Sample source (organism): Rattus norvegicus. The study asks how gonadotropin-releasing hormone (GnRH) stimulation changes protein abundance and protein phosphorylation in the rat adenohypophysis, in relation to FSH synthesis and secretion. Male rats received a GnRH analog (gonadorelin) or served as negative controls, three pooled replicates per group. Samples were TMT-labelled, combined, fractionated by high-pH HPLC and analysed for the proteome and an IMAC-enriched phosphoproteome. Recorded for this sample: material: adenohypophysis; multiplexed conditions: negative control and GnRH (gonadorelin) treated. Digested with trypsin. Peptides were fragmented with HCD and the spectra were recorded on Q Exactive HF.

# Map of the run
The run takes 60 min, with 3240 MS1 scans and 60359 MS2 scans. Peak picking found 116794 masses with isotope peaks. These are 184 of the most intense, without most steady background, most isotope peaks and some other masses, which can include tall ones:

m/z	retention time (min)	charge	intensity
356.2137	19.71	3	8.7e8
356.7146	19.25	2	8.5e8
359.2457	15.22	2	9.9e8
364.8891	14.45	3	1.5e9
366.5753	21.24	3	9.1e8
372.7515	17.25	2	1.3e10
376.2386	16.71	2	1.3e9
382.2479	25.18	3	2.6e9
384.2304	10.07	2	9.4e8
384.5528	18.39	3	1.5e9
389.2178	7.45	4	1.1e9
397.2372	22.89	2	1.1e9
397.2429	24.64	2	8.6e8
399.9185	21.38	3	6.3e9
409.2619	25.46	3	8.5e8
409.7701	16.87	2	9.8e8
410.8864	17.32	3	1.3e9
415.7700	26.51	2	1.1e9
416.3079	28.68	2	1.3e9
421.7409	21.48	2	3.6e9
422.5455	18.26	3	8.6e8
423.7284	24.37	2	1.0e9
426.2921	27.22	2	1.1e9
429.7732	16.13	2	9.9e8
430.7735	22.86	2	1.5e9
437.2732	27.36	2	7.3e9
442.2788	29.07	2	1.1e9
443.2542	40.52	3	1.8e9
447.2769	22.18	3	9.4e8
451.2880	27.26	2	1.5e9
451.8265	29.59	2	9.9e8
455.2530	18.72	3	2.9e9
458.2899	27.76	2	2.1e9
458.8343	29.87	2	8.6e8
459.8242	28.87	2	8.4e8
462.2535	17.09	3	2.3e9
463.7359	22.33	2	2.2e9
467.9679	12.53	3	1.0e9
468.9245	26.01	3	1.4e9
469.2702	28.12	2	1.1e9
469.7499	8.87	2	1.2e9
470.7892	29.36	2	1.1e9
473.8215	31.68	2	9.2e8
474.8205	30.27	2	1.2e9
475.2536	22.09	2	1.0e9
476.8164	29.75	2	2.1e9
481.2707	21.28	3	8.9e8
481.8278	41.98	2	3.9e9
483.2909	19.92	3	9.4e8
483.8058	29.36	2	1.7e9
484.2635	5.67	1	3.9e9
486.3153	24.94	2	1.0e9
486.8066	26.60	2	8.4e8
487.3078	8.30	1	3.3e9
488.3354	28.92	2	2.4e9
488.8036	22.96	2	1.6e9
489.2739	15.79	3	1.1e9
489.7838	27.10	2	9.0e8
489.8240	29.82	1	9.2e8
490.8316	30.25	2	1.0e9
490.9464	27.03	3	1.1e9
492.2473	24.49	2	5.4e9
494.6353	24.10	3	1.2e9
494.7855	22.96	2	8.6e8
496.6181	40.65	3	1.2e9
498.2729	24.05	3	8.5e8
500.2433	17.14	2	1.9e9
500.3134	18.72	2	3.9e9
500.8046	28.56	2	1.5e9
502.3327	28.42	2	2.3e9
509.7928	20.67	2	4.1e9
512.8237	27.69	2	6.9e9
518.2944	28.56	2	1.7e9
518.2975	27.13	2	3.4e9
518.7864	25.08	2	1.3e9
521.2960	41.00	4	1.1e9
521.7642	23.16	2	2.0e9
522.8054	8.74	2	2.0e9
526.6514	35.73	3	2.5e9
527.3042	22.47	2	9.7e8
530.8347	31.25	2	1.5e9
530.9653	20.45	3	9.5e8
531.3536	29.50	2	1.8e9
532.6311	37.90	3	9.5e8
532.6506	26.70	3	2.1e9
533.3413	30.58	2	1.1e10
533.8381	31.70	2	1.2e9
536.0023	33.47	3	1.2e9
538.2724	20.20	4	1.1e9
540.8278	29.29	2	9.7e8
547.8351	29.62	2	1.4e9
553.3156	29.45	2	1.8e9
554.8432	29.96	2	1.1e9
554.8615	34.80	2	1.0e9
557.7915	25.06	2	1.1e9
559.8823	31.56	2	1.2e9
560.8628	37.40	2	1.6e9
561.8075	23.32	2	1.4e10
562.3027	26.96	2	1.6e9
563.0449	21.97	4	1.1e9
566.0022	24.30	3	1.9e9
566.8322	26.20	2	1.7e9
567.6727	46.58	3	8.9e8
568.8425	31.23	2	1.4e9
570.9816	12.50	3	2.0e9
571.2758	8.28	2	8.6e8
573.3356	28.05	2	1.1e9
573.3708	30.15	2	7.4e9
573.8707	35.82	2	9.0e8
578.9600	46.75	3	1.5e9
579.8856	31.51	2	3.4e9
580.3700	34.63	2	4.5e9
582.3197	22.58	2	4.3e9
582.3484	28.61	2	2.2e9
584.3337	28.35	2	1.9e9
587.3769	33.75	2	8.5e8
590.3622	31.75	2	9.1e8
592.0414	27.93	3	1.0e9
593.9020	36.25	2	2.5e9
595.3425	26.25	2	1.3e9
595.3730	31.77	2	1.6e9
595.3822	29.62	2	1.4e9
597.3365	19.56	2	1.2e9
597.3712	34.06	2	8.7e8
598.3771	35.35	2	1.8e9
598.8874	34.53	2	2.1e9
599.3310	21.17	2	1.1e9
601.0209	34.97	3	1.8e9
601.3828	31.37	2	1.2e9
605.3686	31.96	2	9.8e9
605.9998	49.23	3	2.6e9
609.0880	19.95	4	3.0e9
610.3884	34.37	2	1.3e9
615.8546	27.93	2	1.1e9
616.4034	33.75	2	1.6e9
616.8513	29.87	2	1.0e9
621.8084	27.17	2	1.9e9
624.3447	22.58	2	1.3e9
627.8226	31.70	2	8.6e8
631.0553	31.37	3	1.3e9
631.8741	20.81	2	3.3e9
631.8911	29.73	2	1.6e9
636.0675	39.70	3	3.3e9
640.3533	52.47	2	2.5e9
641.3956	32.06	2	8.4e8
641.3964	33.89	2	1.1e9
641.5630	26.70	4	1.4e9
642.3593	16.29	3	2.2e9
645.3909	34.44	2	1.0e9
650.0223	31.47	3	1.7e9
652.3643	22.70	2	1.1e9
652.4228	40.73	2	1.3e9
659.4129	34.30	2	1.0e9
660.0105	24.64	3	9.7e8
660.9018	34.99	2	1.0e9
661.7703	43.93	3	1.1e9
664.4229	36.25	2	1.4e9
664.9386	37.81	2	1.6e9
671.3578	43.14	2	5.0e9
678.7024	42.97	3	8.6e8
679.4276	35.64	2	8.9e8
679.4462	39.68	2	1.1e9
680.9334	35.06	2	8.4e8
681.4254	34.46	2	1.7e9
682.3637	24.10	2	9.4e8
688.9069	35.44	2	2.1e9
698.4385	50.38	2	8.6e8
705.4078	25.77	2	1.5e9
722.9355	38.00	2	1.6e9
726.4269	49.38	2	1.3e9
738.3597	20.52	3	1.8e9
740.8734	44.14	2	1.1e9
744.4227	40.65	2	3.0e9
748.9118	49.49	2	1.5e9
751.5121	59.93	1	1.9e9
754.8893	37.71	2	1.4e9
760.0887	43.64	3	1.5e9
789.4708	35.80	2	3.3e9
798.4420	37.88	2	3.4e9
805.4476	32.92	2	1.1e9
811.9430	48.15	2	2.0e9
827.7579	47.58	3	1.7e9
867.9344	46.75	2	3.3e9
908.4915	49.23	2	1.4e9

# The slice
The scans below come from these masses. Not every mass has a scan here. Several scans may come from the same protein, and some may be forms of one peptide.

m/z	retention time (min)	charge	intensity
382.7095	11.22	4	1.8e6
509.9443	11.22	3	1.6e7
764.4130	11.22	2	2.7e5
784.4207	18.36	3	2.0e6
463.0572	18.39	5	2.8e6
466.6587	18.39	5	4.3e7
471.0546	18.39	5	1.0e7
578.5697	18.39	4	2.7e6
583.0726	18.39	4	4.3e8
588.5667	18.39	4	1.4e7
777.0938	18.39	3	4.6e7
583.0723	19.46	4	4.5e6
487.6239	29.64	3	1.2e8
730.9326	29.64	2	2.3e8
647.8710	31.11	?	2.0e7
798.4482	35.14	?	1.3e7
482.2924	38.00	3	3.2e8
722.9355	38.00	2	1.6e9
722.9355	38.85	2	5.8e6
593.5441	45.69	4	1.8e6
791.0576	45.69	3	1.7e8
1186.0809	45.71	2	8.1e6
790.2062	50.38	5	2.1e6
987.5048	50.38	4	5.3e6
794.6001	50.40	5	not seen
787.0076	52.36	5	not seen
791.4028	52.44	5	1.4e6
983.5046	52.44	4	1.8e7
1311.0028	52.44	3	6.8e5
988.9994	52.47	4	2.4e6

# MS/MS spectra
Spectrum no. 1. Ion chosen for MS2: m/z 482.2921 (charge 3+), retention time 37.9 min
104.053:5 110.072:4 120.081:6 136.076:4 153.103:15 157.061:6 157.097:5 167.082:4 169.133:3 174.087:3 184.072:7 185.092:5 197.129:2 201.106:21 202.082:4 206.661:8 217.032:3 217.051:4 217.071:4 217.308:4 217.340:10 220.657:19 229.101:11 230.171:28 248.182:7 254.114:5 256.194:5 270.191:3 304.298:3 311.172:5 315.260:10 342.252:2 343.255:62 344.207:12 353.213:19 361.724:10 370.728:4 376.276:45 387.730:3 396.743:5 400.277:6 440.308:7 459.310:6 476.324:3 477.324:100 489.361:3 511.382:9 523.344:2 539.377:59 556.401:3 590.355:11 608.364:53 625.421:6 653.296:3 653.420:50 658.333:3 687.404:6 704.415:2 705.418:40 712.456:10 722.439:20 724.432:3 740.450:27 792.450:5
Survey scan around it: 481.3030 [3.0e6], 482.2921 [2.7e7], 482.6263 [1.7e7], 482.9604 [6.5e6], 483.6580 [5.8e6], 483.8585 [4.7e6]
Identified fragments: y2 477.32, b1 343.26, b3 539.38, y3 608.36, b4 653.42, y1 376.28, y4 705.42, whole tag 230.17, b5 740.45, int(PM-CO) 201.11, b5-H2O 722.44, y4++ 353.21, y4-H2O++ 344.21, int(PM) 229.10, y3-H2O 590.36, a1 315.26, a5 712.46, a3 511.38, b2 440.31, int(NS-H2O) 184.07, y2-H2O 459.31, a4 625.42, y4-H2O 687.40, int(SP-CO) 157.10, y5 792.45, int(SP) 185.09, int(PVN) 311.17, imm M 104.05, int(NS) 202.08, int(SP-H2O) 167.08, int(NS-CO) 174.09, int(PV-CO) 169.13, int(PV) 197.13
Leading candidate: (tmt)-LPVNSPMTK(tmt), 0.99
Source protein: Chromogranin-A (Chga, P10354)

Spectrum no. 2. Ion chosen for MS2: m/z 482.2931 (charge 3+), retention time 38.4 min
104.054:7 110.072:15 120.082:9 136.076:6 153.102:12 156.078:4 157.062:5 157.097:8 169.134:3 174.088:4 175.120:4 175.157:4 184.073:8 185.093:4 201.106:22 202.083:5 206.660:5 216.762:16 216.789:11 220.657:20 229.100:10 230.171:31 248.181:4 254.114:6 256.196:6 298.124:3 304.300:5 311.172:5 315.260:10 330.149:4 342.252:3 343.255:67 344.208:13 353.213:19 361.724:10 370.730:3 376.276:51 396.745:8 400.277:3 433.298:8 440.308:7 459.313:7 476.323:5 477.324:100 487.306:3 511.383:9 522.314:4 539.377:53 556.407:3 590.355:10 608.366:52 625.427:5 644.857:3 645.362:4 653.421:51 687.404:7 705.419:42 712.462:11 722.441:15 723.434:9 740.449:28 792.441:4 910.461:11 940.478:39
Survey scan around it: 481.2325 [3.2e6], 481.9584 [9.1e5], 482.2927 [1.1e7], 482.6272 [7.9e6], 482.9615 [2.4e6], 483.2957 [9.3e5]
Same precursor as scan 1. Shared peaks include scan 1's b3, b4, b5, y1, y2, y3, y4 and y4++.
Identified fragments: y2 477.32, b1 343.26, b3 539.38, y3 608.37, y1 376.28, b4 653.42, y4 705.42, whole tag 230.17, b5 740.45, int(PM-CO) 201.11, y4++ 353.21, b5-H2O 722.44, y4-H2O++ 344.21, int(PM) 229.10, y3-H2O 590.36, a1 315.26, a3 511.38, int(SP-CO) 157.10, int(NS-H2O) 184.07, y2-H2O 459.31, y4-H2O 687.40, b2 440.31, imm M 104.05, int(NS) 202.08, a4 625.43, int(PVN) 311.17, int(PMT) 330.15, int(SP) 185.09, int(NS-CO) 174.09
Leading candidate: (tmt)-LPVNSPMTK(tmt), 0.99
Source protein: Chromogranin-A (Chga, P10354)

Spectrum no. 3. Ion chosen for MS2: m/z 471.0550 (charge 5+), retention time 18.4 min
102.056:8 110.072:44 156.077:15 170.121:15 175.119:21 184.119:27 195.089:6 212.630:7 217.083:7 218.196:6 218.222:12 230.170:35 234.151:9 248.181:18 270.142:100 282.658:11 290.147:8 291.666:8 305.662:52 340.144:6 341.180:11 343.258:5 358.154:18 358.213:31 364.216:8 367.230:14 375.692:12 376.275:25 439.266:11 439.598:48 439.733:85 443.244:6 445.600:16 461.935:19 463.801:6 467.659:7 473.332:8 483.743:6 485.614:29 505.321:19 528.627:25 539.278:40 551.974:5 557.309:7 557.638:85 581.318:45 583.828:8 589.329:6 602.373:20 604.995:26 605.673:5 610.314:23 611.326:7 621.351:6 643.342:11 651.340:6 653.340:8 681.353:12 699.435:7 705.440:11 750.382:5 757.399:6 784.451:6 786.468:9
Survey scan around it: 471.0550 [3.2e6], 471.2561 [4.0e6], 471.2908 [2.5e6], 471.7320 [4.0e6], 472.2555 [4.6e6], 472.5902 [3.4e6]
Identified fragments: b3++ 270.14, y11+++ 557.64, b4++ 305.66, y12+++ 581.32, imm H 110.07, b3 539.28, whole tag 230.17, y9+++ 485.61, b1++ 184.12, y13+++ 605.00, y1 376.28, y10+++ 528.63, b4 610.31, y2 505.32, y8+++ 461.94, b1 367.23, b6-H2O++ 375.69, b5 681.35, y14+++ 643.34, b5++ 341.18, y4 705.44, imm E 102.06, int(SE) 217.08, b2++ 212.63
Leading candidate: (tmt)-HGDAASEAPSK(tmt)DTVEK(tmt) + a sodium ion in place of a proton (+21.982 Da) (site open), 0.90
Source protein: Chromogranin-A (Chga, P10354)

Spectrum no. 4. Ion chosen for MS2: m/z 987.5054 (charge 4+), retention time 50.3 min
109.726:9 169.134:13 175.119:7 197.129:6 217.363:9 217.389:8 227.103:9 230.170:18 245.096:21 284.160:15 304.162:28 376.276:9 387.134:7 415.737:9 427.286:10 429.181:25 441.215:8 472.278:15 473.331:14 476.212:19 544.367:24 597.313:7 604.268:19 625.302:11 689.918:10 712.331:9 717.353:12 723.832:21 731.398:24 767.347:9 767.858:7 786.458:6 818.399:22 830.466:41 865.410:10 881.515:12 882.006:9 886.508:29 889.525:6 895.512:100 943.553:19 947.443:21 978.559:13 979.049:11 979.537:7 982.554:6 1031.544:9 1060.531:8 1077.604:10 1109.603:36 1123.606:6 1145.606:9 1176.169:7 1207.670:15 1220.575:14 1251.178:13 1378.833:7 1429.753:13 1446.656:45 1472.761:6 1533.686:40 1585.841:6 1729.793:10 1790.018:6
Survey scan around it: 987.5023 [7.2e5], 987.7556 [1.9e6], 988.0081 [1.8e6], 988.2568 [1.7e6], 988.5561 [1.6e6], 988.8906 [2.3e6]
Identified fragments: b12++ 895.51, y12 1446.66, b5 830.47, y13 1533.69, b16++ 1109.60, b12-H2O++ 886.51, y2 304.16, int(PSPM(ox)) 429.18, b4 731.40, y7 818.40, y8 947.44, int(PM(ox)) 245.10, y12++ 723.83, b6 943.55, y4 476.21, y5 604.27, whole tag 230.17, b18++ 1207.67, int(PVS) 284.16, b19++ 1251.18, int(PV-CO) 169.13, b14-H2O++ 978.56, y6 717.35, int(PSPM(ox)PV) 625.30, b14-NH3++ 979.05, y15 1729.79, y15++ 865.41, y13++ 767.35, int(PE) 227.10, b8 1145.61, y9 1060.53, int(PM(ox)PV) 441.22, y1 175.12, int(PEC(cam)) 387.13, int(PV) 197.13, b12 1790.02
Leading candidate: (tmt)-C(cam)VLEVISDSLSK(tmt)PSPM(ox)PVSPEC(cam)LETLQGDER, 0.99
Source protein: Chromogranin-A (Chga, P10354)

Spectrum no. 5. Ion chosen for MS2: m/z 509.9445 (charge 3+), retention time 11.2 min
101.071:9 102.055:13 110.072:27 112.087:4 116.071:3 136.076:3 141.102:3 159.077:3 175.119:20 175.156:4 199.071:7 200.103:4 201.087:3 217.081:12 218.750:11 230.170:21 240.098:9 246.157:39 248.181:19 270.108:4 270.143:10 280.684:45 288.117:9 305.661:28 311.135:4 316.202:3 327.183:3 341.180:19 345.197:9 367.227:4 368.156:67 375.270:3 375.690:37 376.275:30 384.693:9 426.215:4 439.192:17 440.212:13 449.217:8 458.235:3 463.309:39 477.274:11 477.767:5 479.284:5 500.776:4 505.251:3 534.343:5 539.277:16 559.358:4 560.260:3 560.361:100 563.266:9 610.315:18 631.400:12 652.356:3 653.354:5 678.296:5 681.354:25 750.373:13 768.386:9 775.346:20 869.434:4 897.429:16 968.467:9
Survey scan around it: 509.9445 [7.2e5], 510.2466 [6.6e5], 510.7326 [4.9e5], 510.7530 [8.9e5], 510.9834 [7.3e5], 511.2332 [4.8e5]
Compared with scan 3, this peptide measures about 823.43 Da lighter. The peaks in common include scan 3's b1, b3, b3++, b4, b4++, b5, b5++ and y1.
Identified fragments: y3 560.36, y3++ 280.68, y2 463.31, b6-H2O++ 375.69, y1 376.28, b4++ 305.66, imm H 110.07, b5 681.35, whole tag 230.17, b5++ 341.18, b4 610.32, b3 539.28, b7 897.43, b7-H2O++ 440.21, imm E 102.06, b6-H2O 750.37, int(SE) 217.08, y4 631.40, b3++ 270.14, b8 968.47, b6 768.39, b6++ 384.69, int(ASE) 288.12, b7++ 449.22, int(SE-H2O) 199.07, a5 653.35, a7 869.43, int(ASE-H2O) 270.11, b1 367.23, int(AS) 159.08, int(EA) 201.09, y4++ 316.20
Leading candidate: (tmt)-HGDAASEAPSK(tmt), 0.99
Source protein: Chromogranin-A (Chga, P10354)

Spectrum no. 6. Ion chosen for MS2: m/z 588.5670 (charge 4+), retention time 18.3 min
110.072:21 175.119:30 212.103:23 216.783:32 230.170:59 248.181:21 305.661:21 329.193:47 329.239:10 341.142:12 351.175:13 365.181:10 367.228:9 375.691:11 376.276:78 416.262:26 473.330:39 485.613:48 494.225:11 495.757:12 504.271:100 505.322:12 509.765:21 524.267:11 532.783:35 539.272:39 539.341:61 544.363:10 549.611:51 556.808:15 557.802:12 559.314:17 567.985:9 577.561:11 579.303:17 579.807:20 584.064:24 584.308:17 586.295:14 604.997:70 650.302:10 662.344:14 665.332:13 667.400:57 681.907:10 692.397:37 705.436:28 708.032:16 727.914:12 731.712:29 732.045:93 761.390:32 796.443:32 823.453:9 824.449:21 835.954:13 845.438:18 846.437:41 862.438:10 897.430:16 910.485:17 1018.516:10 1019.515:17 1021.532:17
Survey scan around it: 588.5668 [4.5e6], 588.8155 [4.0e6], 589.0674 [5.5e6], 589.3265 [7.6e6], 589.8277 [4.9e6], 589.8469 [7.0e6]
Identified fragments: none
Leading candidate: no reliable match

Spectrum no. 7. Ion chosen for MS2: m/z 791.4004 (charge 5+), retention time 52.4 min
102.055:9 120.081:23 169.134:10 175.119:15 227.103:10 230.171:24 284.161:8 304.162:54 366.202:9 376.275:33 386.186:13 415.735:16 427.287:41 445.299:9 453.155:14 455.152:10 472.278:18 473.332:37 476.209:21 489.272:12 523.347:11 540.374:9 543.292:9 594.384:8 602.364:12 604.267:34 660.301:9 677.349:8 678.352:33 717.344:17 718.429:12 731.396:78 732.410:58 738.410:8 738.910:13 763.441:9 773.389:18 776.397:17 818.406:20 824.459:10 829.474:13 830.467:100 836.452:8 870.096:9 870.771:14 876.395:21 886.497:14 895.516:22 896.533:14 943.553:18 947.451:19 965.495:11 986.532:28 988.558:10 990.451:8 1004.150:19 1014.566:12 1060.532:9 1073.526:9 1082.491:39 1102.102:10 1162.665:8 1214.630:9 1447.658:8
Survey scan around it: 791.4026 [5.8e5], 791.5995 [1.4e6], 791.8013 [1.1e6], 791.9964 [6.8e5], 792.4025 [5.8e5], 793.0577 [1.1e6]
Relative to scan 4, the neutral mass is about 5.97 Da heavier. Shared peaks include scan 4's y1, y2, y4, y5, y6, y7, y8 and y9.
Identified fragments: b5 830.47, b4 731.40, y2 304.16, int(SK(tmt)-H2O) 427.29, y19++ 1082.49, y5 604.27, whole tag 230.17, b12++ 895.52, y15++ 876.40, y4 476.21, y7 818.41, y25+++ 1004.15, y8 947.45, b6 943.55, y6 717.34, y1 175.12, b12-H2O++ 886.50, b3 602.36, b2 489.27, y21+++ 870.10, y9 1060.53, imm E 102.06, b9-H2O 1214.63, int(SK(tmt)) 445.30, int(PVS) 284.16, y17++ 990.45
Leading candidate: (tmt)-C(cam)VLEVISDSLSK(tmt)PSPMPVSPEC(cam)LETLQGDER plus a sodium ion in place of a proton (+21.982 Da), site not determined, 0.90
Source protein: Chromogranin-A (Chga, P10354)

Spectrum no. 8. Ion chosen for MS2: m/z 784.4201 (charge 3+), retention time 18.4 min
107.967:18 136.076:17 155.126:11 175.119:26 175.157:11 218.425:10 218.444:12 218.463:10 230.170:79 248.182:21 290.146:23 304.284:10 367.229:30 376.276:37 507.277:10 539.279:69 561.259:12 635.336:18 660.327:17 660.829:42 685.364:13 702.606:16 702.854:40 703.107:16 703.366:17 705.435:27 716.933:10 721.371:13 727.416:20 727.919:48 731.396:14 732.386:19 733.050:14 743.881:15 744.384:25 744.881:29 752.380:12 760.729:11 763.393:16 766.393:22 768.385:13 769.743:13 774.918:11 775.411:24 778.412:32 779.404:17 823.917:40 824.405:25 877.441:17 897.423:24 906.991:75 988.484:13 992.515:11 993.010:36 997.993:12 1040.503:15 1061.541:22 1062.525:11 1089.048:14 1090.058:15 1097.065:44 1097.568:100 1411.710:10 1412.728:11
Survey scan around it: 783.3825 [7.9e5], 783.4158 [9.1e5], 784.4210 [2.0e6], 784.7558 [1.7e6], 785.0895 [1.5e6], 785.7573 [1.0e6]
Identified fragments: none
Leading candidate: no peptide assigned

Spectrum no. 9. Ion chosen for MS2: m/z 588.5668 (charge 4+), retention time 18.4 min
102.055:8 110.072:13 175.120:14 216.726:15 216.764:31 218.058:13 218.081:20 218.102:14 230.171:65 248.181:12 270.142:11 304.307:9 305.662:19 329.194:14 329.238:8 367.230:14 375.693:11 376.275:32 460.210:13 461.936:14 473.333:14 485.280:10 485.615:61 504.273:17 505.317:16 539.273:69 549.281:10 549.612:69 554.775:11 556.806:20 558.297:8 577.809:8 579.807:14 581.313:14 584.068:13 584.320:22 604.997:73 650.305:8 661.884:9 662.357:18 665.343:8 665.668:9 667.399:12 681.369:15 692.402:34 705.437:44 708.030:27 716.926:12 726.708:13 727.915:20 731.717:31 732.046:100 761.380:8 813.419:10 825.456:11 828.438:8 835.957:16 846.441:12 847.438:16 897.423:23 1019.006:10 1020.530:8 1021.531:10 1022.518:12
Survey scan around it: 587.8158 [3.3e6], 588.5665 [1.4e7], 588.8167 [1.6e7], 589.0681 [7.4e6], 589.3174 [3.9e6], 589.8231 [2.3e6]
The same neutral mass as scan 3, at another charge and at about the same time. Shared peaks include scan 3's b4++, y1, y2, y4, y8+++, y9+++, y12+++ and y13+++.
Identified fragments: y13+++ 605.00, b12+++ 549.61, b3 539.27, whole tag 230.17, y9+++ 485.62, y4 705.44, y8++ 692.40, y1 376.28, b7 897.42, p-NH3++++ 584.32, y9++ 727.92, b4++ 305.66, y15+++ 662.36, y11++ 835.96, y2 505.32, b1 367.23, y8+++ 461.94, y12+++ 581.31, imm H 110.07, p-H2O++++ 584.07, b3++ 270.14, b6-H2O++ 375.69, imm E 102.06
Leading candidate: (tmt)-HGDAASEAPSK(tmt)DTVEK(tmt) + a sodium ion in place of a proton (+21.982 Da) (site open), 0.90
Source protein: Chromogranin-A (Chga, P10354)

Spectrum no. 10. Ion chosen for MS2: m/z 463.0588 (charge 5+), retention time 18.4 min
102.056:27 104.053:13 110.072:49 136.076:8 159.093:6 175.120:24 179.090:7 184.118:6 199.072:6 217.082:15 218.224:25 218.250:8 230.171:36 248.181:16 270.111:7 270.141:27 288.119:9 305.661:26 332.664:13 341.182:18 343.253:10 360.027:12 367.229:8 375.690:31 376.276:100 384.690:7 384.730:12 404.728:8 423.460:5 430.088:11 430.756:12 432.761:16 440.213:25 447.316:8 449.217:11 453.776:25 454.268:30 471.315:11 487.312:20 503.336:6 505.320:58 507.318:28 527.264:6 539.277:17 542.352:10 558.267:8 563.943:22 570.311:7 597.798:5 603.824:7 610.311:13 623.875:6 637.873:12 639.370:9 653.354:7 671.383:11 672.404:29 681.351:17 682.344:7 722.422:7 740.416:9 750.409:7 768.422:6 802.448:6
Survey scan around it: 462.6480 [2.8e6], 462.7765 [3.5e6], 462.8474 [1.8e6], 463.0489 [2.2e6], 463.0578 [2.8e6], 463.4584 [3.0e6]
Identified fragments: y1 376.28, y2 505.32, imm H 110.07, whole tag 230.17, b6-H2O++ 375.69, y8++ 672.40, b3++ 270.14, imm E 102.06, b4++ 305.66, b7-H2O++ 440.21, y2-H2O 487.31, b5++ 341.18, b3 539.28, b5 681.35, int(SE) 217.08, b4 610.31, b7++ 449.22, int(PSK(tmt)) 542.35, int(PSK(tmt)DT(-h2o)) 740.42, int(ASE) 288.12, b1 367.23, int(ASE-H2O) 270.11, a5 653.35, y7++ 623.88, y5 802.45, b1++ 184.12, int(DT(-h2o)) 199.07
Leading candidate: (tmt)-HGDAASEAPSK(tmt)DT(-h2o)VEK(tmt), 0.50; or (tmt)-HGDAASEAPSK(tmt)D(-h2o)TVEK(tmt), 0.30; or (tmt)-HGDAASEAPS(-h2o)K(tmt)DTVEK(tmt), 0.05
These differ only in where the modification sits.
Source protein: Chromogranin-A (Chga, P10354)

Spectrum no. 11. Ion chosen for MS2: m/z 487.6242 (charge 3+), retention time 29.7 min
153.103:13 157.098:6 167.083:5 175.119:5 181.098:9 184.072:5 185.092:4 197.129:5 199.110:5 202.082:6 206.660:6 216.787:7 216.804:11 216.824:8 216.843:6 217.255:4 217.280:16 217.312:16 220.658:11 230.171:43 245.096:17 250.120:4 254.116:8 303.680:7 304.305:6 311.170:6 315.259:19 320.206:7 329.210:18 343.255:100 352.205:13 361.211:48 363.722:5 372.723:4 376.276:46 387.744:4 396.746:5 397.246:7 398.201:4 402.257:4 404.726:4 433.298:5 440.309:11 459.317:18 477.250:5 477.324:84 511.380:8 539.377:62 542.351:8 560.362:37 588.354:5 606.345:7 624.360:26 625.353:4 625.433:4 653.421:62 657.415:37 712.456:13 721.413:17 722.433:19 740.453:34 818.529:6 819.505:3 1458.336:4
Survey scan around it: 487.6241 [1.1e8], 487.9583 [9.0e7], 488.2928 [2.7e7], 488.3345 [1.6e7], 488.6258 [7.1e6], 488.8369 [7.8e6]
Against scan 2, this peptide measures about 15.99 Da heavier. Recurring here: that scan's b1, b2, b3, b4, b5, y1 and y2. Moved by the same mass, divided by the ion's charge: scan 2's y3 to 624.36, y4 to 721.41, y4++ to 361.21.
Identified fragments: b1 343.26, y2 477.32, b4 653.42, b3 539.38, y4++ 361.21, y1 376.28, whole tag 230.17, y4-CH4SO 657.42, y3-CH4SO 560.36, b5 740.45, y3 624.36, a1 315.26, y2-H2O 459.32, y4-CH4SO++ 329.21, int(PM(ox)) 245.10, y4 721.41, a5 712.46, y4-H2O++ 352.21, b2 440.31, a3 511.38, y3-H2O 606.35, y3-H2O++ 303.68, int(SP-CO) 157.10, int(PVN) 311.17, int(NS) 202.08, int(NS-H2O) 184.07, int(PV) 197.13, int(SP-H2O) 167.08, int(PVNS) 398.20, y5++ 404.73, int(SP) 185.09
Leading candidate: (tmt)-LPVNSPM(ox)TK(tmt), 0.99
Source protein: Chromogranin-A (Chga, P10354)

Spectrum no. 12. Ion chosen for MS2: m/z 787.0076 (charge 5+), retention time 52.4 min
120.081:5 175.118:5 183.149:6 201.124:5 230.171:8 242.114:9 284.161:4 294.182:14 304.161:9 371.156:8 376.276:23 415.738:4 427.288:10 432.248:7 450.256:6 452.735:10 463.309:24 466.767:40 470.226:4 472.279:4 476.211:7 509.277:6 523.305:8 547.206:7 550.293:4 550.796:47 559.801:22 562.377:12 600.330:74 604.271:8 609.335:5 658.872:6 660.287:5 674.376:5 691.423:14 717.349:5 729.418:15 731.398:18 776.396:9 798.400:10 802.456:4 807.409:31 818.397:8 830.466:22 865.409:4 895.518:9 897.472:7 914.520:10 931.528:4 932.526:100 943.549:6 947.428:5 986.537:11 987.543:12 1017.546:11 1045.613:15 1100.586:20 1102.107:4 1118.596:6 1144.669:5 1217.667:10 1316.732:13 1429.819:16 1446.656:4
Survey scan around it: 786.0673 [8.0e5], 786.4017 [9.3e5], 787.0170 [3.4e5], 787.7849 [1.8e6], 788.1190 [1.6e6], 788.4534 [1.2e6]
Against scan 4, this peptide measures about 15.99 Da lighter. Shared peaks include that scan's y1, y2, y4, y5, y6, y7, y12 and y15++.
Identified fragments: b5 830.47, b4 731.40, b14++ 987.54, b12++ 895.52, y2 304.16, y5 604.27, whole tag 230.17, y7 818.40, y4 476.21, b6 943.55, y6 717.35, y1 175.12, y15++ 865.41, y12 1446.66
Leading candidate: (tmt)-C(cam)VLEVISDSLSK(tmt)PSPMPVSPEC(cam)LETLQGDER, 0.90
Source protein: Chromogranin-A (Chga, P10354)

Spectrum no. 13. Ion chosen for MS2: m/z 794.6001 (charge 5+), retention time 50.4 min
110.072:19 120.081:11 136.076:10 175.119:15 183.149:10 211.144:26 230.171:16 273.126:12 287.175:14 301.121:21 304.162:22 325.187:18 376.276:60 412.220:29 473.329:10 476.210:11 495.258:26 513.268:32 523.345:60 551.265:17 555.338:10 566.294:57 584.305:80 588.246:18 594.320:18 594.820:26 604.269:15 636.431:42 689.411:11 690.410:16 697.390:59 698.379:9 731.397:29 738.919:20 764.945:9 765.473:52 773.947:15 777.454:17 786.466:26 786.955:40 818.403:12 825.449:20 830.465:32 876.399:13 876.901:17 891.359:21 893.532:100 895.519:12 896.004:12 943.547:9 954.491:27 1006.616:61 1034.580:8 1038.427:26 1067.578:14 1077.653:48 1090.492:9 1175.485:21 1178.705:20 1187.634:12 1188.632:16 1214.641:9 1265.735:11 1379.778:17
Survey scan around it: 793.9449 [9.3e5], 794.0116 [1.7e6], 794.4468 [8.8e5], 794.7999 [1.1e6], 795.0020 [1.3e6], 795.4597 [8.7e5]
Identified fragments: b5 830.47, b4 731.40, y2 304.16, y15++ M+1 876.90, whole tag 230.17, y1 175.12, y5 604.27, y15++ 876.40, b12++ 895.52, y7 818.40, y4 476.21, b6 943.55, b9-H2O 1214.64, y19++ 1090.49
Leading candidate: (tmt)-C(cam)VLEVISDSLSK(tmt)PSPM(ox)PVSPEC(cam)LETLQGDER and a sodium ion in place of a proton (+21.982 Da), position not fixed by the fragments, 0.25; or (tmt)-C(cam)VLEVISDSLSK(tmt)PSP(ox)MPVSPEC(cam)LETLQGDER with a sodium ion in place of a proton (+21.982 Da) (unlocalised), 0.05; or (tmt)-C(cam)VLEVISDSLSK(tmt)P(ox)SPMPVSPEC(cam)LETLQGDER with a sodium ion in place of a proton (+21.982 Da) (unlocalised), 0.05
These differ only in where the modification sits.
Source protein: Chromogranin-A (Chga, P10354), if the peptide is right

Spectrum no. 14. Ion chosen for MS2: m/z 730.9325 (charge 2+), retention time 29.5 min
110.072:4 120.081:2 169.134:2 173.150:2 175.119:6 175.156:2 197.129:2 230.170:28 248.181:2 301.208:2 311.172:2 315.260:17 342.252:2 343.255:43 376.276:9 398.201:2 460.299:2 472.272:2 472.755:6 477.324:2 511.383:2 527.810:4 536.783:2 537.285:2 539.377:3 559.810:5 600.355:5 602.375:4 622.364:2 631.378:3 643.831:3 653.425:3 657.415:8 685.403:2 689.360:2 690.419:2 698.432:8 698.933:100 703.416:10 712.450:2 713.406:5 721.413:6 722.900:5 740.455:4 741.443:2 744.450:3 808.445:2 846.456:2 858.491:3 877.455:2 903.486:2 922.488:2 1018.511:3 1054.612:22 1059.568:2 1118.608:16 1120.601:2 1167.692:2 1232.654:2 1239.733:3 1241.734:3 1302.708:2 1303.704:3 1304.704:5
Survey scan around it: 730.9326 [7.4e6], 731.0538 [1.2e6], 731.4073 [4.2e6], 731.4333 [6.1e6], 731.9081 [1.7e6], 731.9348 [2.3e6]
The same neutral mass as scan 11, at another charge and at about the same time. Shared peaks include that scan's b1, b3, b4, b5, y1, y2 and y4.
Identified fragments: p-CH4SO++ 698.93, b1 343.26, whole tag 230.17, y8-CH4SO 1054.61, a1 315.26, y8 1118.61, y1 376.28, y4-CH4SO 657.42, y4 721.41, y8++ 559.81, b5 740.46, y8-CH4SO++ 527.81, y6-CH4SO 858.49, y5-CH4SO 744.45, b4 653.43, b3 539.38, y6 922.49, y2-NH3 460.30, a3 511.38, y5 808.45, int(PVNS) 398.20, y2 477.32, int(PVN) 311.17
Leading candidate: (tmt)-LPVNSPM(ox)TK(tmt), 0.90; or (tmt)-LPVNSP(ox)MTK(tmt), 0.10
These differ only in where the modification sits.
Source protein: Chromogranin-A (Chga, P10354)

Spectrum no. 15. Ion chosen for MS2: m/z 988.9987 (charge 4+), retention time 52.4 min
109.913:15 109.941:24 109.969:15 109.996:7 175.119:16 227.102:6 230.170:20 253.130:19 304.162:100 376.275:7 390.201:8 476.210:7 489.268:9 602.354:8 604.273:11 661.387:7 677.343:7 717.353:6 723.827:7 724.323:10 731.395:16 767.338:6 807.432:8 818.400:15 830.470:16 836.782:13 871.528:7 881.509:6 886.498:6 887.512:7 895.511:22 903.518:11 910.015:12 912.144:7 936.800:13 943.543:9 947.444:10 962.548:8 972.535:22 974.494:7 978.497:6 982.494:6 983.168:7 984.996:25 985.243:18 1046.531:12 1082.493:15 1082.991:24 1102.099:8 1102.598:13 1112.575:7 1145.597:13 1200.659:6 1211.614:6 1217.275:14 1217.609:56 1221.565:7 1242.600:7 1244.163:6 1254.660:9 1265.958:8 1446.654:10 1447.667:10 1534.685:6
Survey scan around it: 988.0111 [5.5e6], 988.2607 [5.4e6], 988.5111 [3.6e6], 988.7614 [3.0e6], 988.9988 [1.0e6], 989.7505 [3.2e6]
Identified fragments: none
Leading candidate: no reliable match

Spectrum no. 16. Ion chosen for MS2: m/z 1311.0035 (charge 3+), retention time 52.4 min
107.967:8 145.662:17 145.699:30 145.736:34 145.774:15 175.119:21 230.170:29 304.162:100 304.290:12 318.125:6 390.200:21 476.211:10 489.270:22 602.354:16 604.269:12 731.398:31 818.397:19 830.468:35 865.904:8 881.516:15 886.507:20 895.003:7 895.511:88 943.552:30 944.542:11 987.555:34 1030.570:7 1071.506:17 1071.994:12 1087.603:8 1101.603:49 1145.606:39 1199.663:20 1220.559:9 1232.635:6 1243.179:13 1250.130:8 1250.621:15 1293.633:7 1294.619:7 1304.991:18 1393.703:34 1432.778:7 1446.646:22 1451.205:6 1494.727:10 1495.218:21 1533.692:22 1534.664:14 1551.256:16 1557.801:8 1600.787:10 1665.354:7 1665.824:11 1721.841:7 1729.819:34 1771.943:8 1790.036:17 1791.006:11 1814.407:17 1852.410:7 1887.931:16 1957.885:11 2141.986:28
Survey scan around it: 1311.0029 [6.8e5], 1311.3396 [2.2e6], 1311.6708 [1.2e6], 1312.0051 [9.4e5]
Same neutral mass as scan 12, at another charge and at about the same time. Recurring here: that scan's b12++, b14++, y1, y2, y4, y5, y7 and y12.
Identified fragments: y2 304.16, b12++ 895.51, b16++ 1101.60, b8 1145.61, b5 830.47, y23++ 1393.70, y15 1729.82, b14++ 987.56, b4 731.40, b6 943.55, whole tag 230.17, y19 2141.99, y13 1533.69, b2 489.27, y12 1446.65, y1 175.12, b1 390.20, y25++ M+1 1495.22, b18++ 1199.66, b12-H2O++ 886.51, y7 818.40, p-H2O+++ 1304.99, b12 1790.04, y19++ 1071.51, b29++ 1814.41, b3 602.35, y26++ 1551.26, b19++ 1243.18, y5 604.27, y17 1957.89, y27++ 1600.79, y25++ 1494.73, y4 476.21, y10 1220.56, y20++ 1250.13, y21++ 1293.63, y28++ 1665.35, b11 1432.78, b7 1030.57, y29++ 1721.84, b9 1232.64, y24++ 1451.21
Leading candidate: (tmt)-C(cam)VLEVISDSLSK(tmt)PSPMPVSPEC(cam)LETLQGDER, 0.99
Source protein: Chromogranin-A (Chga, P10354)

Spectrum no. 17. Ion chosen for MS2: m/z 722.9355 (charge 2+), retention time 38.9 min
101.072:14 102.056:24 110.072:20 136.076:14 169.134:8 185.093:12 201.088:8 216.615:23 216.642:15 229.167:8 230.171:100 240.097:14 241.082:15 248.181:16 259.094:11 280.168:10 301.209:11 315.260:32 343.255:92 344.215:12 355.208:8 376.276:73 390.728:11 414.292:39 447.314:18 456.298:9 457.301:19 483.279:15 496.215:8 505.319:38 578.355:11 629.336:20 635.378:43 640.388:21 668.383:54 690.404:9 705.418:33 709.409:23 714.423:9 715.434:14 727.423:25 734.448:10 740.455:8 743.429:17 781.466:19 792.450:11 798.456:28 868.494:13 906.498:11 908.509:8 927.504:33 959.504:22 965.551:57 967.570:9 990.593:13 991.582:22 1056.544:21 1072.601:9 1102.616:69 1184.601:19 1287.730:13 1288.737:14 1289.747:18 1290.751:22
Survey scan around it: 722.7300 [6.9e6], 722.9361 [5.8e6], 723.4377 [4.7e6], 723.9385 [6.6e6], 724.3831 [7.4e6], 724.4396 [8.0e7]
Same neutral mass as scan 2, in a different charge state and at about the same time. The peaks in common include that scan's b1, b5, y1 and y4.
Identified fragments: whole tag 230.17, b1 343.26, y1 376.28, y8 1102.62, y4 705.42, a1 315.26, y5 792.45, y6 906.50, p-NH3++ 714.42, b5 740.46
Leading candidate: (tmt)-LPVNSPMTK(tmt), 0.99
Source protein: Chromogranin-A (Chga, P10354)

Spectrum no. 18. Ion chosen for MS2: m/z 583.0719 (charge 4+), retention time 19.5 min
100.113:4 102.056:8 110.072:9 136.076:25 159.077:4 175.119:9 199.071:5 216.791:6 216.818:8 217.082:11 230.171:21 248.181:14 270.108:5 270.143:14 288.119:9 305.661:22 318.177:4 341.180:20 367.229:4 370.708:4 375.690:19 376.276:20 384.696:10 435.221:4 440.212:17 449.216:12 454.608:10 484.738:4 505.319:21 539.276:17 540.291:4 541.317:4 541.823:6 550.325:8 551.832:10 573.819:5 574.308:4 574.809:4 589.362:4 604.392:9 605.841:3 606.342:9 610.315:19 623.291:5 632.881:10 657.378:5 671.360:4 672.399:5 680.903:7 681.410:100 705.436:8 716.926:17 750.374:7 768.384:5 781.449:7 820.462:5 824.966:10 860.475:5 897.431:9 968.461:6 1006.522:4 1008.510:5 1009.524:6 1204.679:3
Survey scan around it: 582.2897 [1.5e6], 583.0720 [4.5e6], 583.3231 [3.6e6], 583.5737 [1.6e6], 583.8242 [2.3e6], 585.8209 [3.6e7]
Against scan 9, this peptide measures about 21.98 Da lighter. Recurring here: scan 9's b1, b3, b3++, b4++, b7, y1, y2 and y4. Shifted by that mass, divided by the ion's charge: scan 9's y8++ to 681.41, y8+++ to 454.61, y9++ to 716.93, y11++ to 824.97.
Identified fragments: y8++ 681.41, b4++ 305.66, whole tag 230.17, y2 505.32, y1 376.28, b5++ 341.18, b6-H2O++ 375.69, b4 610.32, b7-H2O++ 440.21, b3 539.28, y9++ 716.93, b3++ 270.14, b7++ 449.22, int(SE) 217.08, y8+++ 454.61, y11++ 824.97, y7++ 632.88, b6++ 384.70, y3 604.39, int(ASE) 288.12, imm H 110.07, b7 897.43, imm E 102.06, y4 705.44, b6-H2O 750.37, y10++ 781.45, b8 968.46, y8-H2O++ 672.40, b6 768.38, int(SE-H2O) 199.07, int(ASE-H2O) 270.11, int(PSK(tmt)D) 657.38, y12++ 860.48, y5 820.46, y6++ 589.36, b1 367.23, b8++ 484.74, int(AS) 159.08
Leading candidate: (tmt)-HGDAASEAPSK(tmt)DTVEK(tmt), 0.99
Source protein: Chromogranin-A (Chga, P10354)

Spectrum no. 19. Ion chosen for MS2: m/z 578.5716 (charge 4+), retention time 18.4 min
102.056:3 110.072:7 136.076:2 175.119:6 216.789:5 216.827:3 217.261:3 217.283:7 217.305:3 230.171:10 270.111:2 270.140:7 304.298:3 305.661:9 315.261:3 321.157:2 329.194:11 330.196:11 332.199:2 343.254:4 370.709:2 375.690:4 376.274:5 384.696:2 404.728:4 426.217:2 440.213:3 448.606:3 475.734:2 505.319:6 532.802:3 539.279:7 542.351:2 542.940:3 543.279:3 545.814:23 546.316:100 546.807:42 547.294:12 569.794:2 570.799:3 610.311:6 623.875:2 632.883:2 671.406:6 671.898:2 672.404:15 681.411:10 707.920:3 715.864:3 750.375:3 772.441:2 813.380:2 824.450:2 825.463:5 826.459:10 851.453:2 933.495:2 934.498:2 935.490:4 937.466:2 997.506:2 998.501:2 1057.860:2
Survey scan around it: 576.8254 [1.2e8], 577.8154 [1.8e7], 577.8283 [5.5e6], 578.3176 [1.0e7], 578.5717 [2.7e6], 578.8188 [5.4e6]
Identified fragments: y8++ 672.40, whole tag 230.17, b4++ 305.66, b3 539.28, imm H 110.07, b3++ 270.14, b4 610.31, y2 505.32, y1 376.27, b6-H2O++ 375.69, b7-H2O++ 440.21, y9++ 707.92, imm E 102.06, y8+++ 448.61, b6-H2O 750.38, y7++ 623.88, int(PSK(tmt)) 542.35, y10++ 772.44, b8-H2O++ 475.73, b6++ 384.70
Leading candidate: (tmt)-HGDAASEAPSK(tmt)DT(-h2o)VEK(tmt), 0.30; or (tmt)-HGDAASEAPSK(tmt)D(-h2o)TVEK(tmt), 0.20; or (tmt)-HGDAASE(-h2o)APSK(tmt)DTVEK(tmt), 0.20; or (tmt)-HGDAASEAPS(-h2o)K(tmt)DTVEK(tmt), 0.10
These differ only in where the modification sits.
Source protein: Chromogranin-A (Chga, P10354), if the peptide is right

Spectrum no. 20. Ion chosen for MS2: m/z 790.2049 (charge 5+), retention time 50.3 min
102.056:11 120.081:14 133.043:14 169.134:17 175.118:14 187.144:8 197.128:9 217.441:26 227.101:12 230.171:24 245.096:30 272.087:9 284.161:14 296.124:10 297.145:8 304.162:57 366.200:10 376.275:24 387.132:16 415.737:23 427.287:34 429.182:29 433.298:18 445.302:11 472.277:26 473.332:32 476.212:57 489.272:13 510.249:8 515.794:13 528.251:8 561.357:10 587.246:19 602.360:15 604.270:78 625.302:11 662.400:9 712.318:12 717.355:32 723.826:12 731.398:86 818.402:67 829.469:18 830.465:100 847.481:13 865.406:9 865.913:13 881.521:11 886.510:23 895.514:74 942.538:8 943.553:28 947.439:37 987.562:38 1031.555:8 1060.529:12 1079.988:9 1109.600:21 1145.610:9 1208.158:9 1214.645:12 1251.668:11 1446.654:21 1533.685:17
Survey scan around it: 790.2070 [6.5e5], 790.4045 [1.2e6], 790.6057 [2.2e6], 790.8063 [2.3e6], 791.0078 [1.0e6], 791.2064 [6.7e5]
The same neutral mass as scan 4, at another charge and at about the same time. Shared peaks include that scan's y6, y7, y8, y9, y12, y12++, y13 and y15++.
Identified fragments: b5 830.47, b4 731.40, y5 604.27, b12++ 895.51, y7 818.40, y4 476.21, y2 304.16, b14++ 987.56, y8 947.44, int(SK(tmt)-H2O) 427.29, y6 717.36, int(PM(ox)) 245.10, int(PSPM(ox)) 429.18, b6 943.55, whole tag 230.17, b12-H2O++ 886.51, b16++ 1109.60, y12 1446.65, y5-NH3 587.25, y13 1533.69, int(PV-CO) 169.13, int(PEC(cam)) 387.13, b3 602.36, imm C(cam) 133.04, y1 175.12, int(PVS) 284.16, b2 489.27, y15++ M+1 865.91, y12++ 723.83, y9 1060.53, b9-H2O 1214.65, int(PE) 227.10, int(SK(tmt)) 445.30, imm E 102.06, int(PSPM(ox)PV) 625.30, y15++ 865.41, b8 1145.61, int(PV) 197.13, int(PM(ox)PVS) 528.25
Leading candidate: (tmt)-C(cam)VLEVISDSLSK(tmt)PSPM(ox)PVSPEC(cam)LETLQGDER, 0.99
Source protein: Chromogranin-A (Chga, P10354)

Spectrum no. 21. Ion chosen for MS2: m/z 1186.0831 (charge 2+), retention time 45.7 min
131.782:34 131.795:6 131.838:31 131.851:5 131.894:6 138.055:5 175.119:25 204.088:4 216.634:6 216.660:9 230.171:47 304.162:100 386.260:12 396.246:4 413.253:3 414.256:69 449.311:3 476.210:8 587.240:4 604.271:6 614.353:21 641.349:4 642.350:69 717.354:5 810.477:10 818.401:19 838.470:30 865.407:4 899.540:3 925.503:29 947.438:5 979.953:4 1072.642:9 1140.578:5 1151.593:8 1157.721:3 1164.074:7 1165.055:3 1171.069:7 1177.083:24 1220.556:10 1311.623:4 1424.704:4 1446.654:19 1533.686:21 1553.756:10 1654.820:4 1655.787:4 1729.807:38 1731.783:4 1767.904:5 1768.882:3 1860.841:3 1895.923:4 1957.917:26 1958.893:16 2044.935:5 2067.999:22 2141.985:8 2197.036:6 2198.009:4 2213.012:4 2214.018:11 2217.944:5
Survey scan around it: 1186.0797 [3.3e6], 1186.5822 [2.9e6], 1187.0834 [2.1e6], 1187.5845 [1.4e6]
Relative to scan 16, this peptide measures about 1559.84 Da lighter. Recurring here: that scan's y4, y5, y7, y10, y12, y13, y15 and y17.
Identified fragments: y2 304.16, b2 414.26, b4 642.35, whole tag 230.17, y15 1729.81, b6 838.47, b7 925.50, y17 1957.92, y1 175.12, p-H2O++ 1177.08, b17 2068.00, a4 614.35, y13 1533.69, y12 1446.65, y7 818.40, a2 386.26, b12 1553.76, a6 810.48, y10 1220.56, b9 1151.59, y4 476.21, y5 604.27, b18 2197.04, y8 947.44, y6 717.35, y18 2044.94, b10 1311.62, y5-NH3 587.24, b11 1424.70, y15++ 865.41, b2-H2O 396.25, y16 1860.84
Leading candidate: (tmt)-PSPMPVSPEC(cam)LETLQGDER, 0.99
Source protein: Chromogranin-A (Chga, P10354)

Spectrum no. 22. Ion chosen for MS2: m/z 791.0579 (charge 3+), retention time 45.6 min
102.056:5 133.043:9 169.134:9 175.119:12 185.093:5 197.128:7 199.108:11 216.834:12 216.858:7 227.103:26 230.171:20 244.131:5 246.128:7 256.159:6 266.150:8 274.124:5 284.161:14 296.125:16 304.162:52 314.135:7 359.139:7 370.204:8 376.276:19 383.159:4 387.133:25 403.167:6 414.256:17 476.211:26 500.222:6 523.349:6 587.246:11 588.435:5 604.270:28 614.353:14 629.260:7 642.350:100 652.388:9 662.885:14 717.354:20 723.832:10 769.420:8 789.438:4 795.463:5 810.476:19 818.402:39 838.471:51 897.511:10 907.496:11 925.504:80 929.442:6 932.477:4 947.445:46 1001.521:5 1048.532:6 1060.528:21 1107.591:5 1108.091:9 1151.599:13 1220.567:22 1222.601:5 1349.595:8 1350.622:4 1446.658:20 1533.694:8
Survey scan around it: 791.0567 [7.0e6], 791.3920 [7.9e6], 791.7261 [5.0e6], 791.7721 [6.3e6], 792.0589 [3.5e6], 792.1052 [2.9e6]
The same neutral mass as scan 21, in a different charge state and at about the same time. Shared peaks include that scan's y4, y5, y6, y7, y8, y10, y12 and y13.
Identified fragments: b4 642.35, b7 925.50, y2 304.16, b6 838.47, y8 947.45, y7 818.40, y5 604.27, y4 476.21, int(PE) 227.10, int(PEC(cam)) 387.13, y10 1220.57, y9 1060.53, y6 717.35, whole tag 230.17, y12 1446.66, a6 810.48, b2 414.26, int(SPE-H2O) 296.13, a4 614.35, int(PVS) 284.16, b9 1151.60, y1 175.12, int(PE-CO) 199.11, b7-H2O 907.50, y5-NH3 587.25, y12++ 723.83, a7 897.51, imm C(cam) 133.04, int(PV-CO) 169.13, y13 1533.69, int(PVS-H2O) 266.15, y11 1349.60, int(C(cam)L-CO) 246.13, int(PEC(cam)LE) 629.26, int(SPE) 314.14, int(PV) 197.13, y8-H2O 929.44, int(EC(cam)L) 403.17, int(PEC(cam)L) 500.22, int(SP) 185.09, int(C(cam)L) 274.12, imm E 102.06
Leading candidate: (tmt)-PSPMPVSPEC(cam)LETLQGDER, 0.99
Source protein: Chromogranin-A (Chga, P10354)

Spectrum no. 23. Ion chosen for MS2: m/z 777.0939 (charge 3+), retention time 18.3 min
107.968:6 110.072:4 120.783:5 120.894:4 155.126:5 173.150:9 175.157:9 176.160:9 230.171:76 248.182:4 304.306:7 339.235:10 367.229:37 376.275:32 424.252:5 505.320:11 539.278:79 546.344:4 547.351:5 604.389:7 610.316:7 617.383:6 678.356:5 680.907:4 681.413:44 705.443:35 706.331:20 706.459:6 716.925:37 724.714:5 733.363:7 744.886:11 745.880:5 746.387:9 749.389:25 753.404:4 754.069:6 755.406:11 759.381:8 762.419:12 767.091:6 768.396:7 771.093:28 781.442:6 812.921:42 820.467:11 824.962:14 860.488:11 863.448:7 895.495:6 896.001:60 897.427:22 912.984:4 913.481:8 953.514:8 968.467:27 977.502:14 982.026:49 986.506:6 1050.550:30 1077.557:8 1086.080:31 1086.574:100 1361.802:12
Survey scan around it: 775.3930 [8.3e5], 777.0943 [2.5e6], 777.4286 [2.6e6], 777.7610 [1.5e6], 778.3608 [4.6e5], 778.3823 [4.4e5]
The same neutral mass as scan 18, at another charge. Recurring here: scan 18's y3, y4, y5, y8++, y9++, y10++, y11++ and y12++.
Identified fragments: b3 539.28, whole tag 230.17, y13++ 896.00, y15++ 982.03, y8++ 681.41, b12++ 812.92, y9++ 716.93, b1 367.23, y4 705.44, y1 376.28, p-H2O+++ 771.09, b8 968.47, b7 897.43, b15++ 977.50, y11++ 824.96, y8 1361.80, y12++ 860.49, y2 505.32, y5 820.47, b11++ 755.41, a1 339.24, y14++ 953.51, b14++ M+1 913.48, b13++ 863.45, b4 610.32, y3 604.39, y10++ 781.44, b2 424.25, imm H 110.07, b14++ 912.98
Leading candidate: (tmt)-HGDAASEAPSK(tmt)DTVEK(tmt), 0.99
Source protein: Chromogranin-A (Chga, P10354)

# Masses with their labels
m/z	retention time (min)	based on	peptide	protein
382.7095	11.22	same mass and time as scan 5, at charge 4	(tmt)-HGDAASEAPSK(tmt)	Chga
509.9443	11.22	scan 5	(tmt)-HGDAASEAPSK(tmt)	Chga
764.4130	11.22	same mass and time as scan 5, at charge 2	(tmt)-HGDAASEAPSK(tmt)	Chga
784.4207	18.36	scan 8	unknown	-
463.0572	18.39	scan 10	(tmt)-HGDAASEAPSK(tmt)DT(-h2o)VEK(tmt) (site uncertain)	Chga
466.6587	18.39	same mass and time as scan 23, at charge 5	(tmt)-HGDAASEAPSK(tmt)DTVEK(tmt)	Chga
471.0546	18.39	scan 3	(tmt)-HGDAASEAPSK(tmt)DTVEK(tmt) and a sodium ion in place of a proton (+21.982 Da), position not fixed by the fragments	Chga
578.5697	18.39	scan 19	(tmt)-HGDAASEAPSK(tmt)DT(-h2o)VEK(tmt) (only a guess)	Chga, if the peptide is right
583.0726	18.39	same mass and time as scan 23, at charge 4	(tmt)-HGDAASEAPSK(tmt)DTVEK(tmt)	Chga
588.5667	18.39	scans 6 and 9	(tmt)-HGDAASEAPSK(tmt)DTVEK(tmt) plus a sodium ion in place of a proton (+21.982 Da), site not determined	Chga
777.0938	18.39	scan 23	(tmt)-HGDAASEAPSK(tmt)DTVEK(tmt)	Chga
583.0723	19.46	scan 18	(tmt)-HGDAASEAPSK(tmt)DTVEK(tmt)	Chga
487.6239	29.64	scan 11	(tmt)-LPVNSPM(ox)TK(tmt)	Chga
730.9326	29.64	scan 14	(tmt)-LPVNSPM(ox)TK(tmt) (site uncertain)	Chga
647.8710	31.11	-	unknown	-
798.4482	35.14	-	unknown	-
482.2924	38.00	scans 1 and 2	(tmt)-LPVNSPMTK(tmt)	Chga
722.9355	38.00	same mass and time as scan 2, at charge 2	(tmt)-LPVNSPMTK(tmt)	Chga
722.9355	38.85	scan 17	(tmt)-LPVNSPMTK(tmt)	Chga
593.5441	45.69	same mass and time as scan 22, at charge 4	(tmt)-PSPMPVSPEC(cam)LETLQGDER	Chga
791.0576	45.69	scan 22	(tmt)-PSPMPVSPEC(cam)LETLQGDER	Chga
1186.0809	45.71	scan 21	(tmt)-PSPMPVSPEC(cam)LETLQGDER	Chga
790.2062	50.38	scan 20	(tmt)-C(cam)VLEVISDSLSK(tmt)PSPM(ox)PVSPEC(cam)LETLQGDER	Chga
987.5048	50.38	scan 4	(tmt)-C(cam)VLEVISDSLSK(tmt)PSPM(ox)PVSPEC(cam)LETLQGDER	Chga
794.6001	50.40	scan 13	(tmt)-C(cam)VLEVISDSLSK(tmt)PSPM(ox)PVSPEC(cam)LETLQGDER with a sodium ion in place of a proton (+21.982 Da); the site is not settled (only a guess)	Chga, if the peptide is right
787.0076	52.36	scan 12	(tmt)-C(cam)VLEVISDSLSK(tmt)PSPMPVSPEC(cam)LETLQGDER	Chga
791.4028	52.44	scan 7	(tmt)-C(cam)VLEVISDSLSK(tmt)PSPMPVSPEC(cam)LETLQGDER + a sodium ion in place of a proton (+21.982 Da) (site open)	Chga
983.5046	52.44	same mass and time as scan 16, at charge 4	(tmt)-C(cam)VLEVISDSLSK(tmt)PSPMPVSPEC(cam)LETLQGDER	Chga
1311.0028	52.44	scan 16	(tmt)-C(cam)VLEVISDSLSK(tmt)PSPMPVSPEC(cam)LETLQGDER	Chga
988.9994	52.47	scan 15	unknown	-

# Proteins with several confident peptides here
- Scans 1, 2, 3, 4, 5, 7, 9, 10, 11, 12, 14, 16, 17, 18, 20, 21, 22 and 23: 5 peptides of Chromogranin-A (Chga, P10354). These scans cover residues 19-27, 35-65 and 132-147 of its 466 residues. Scans 13 and 19 may belong here too.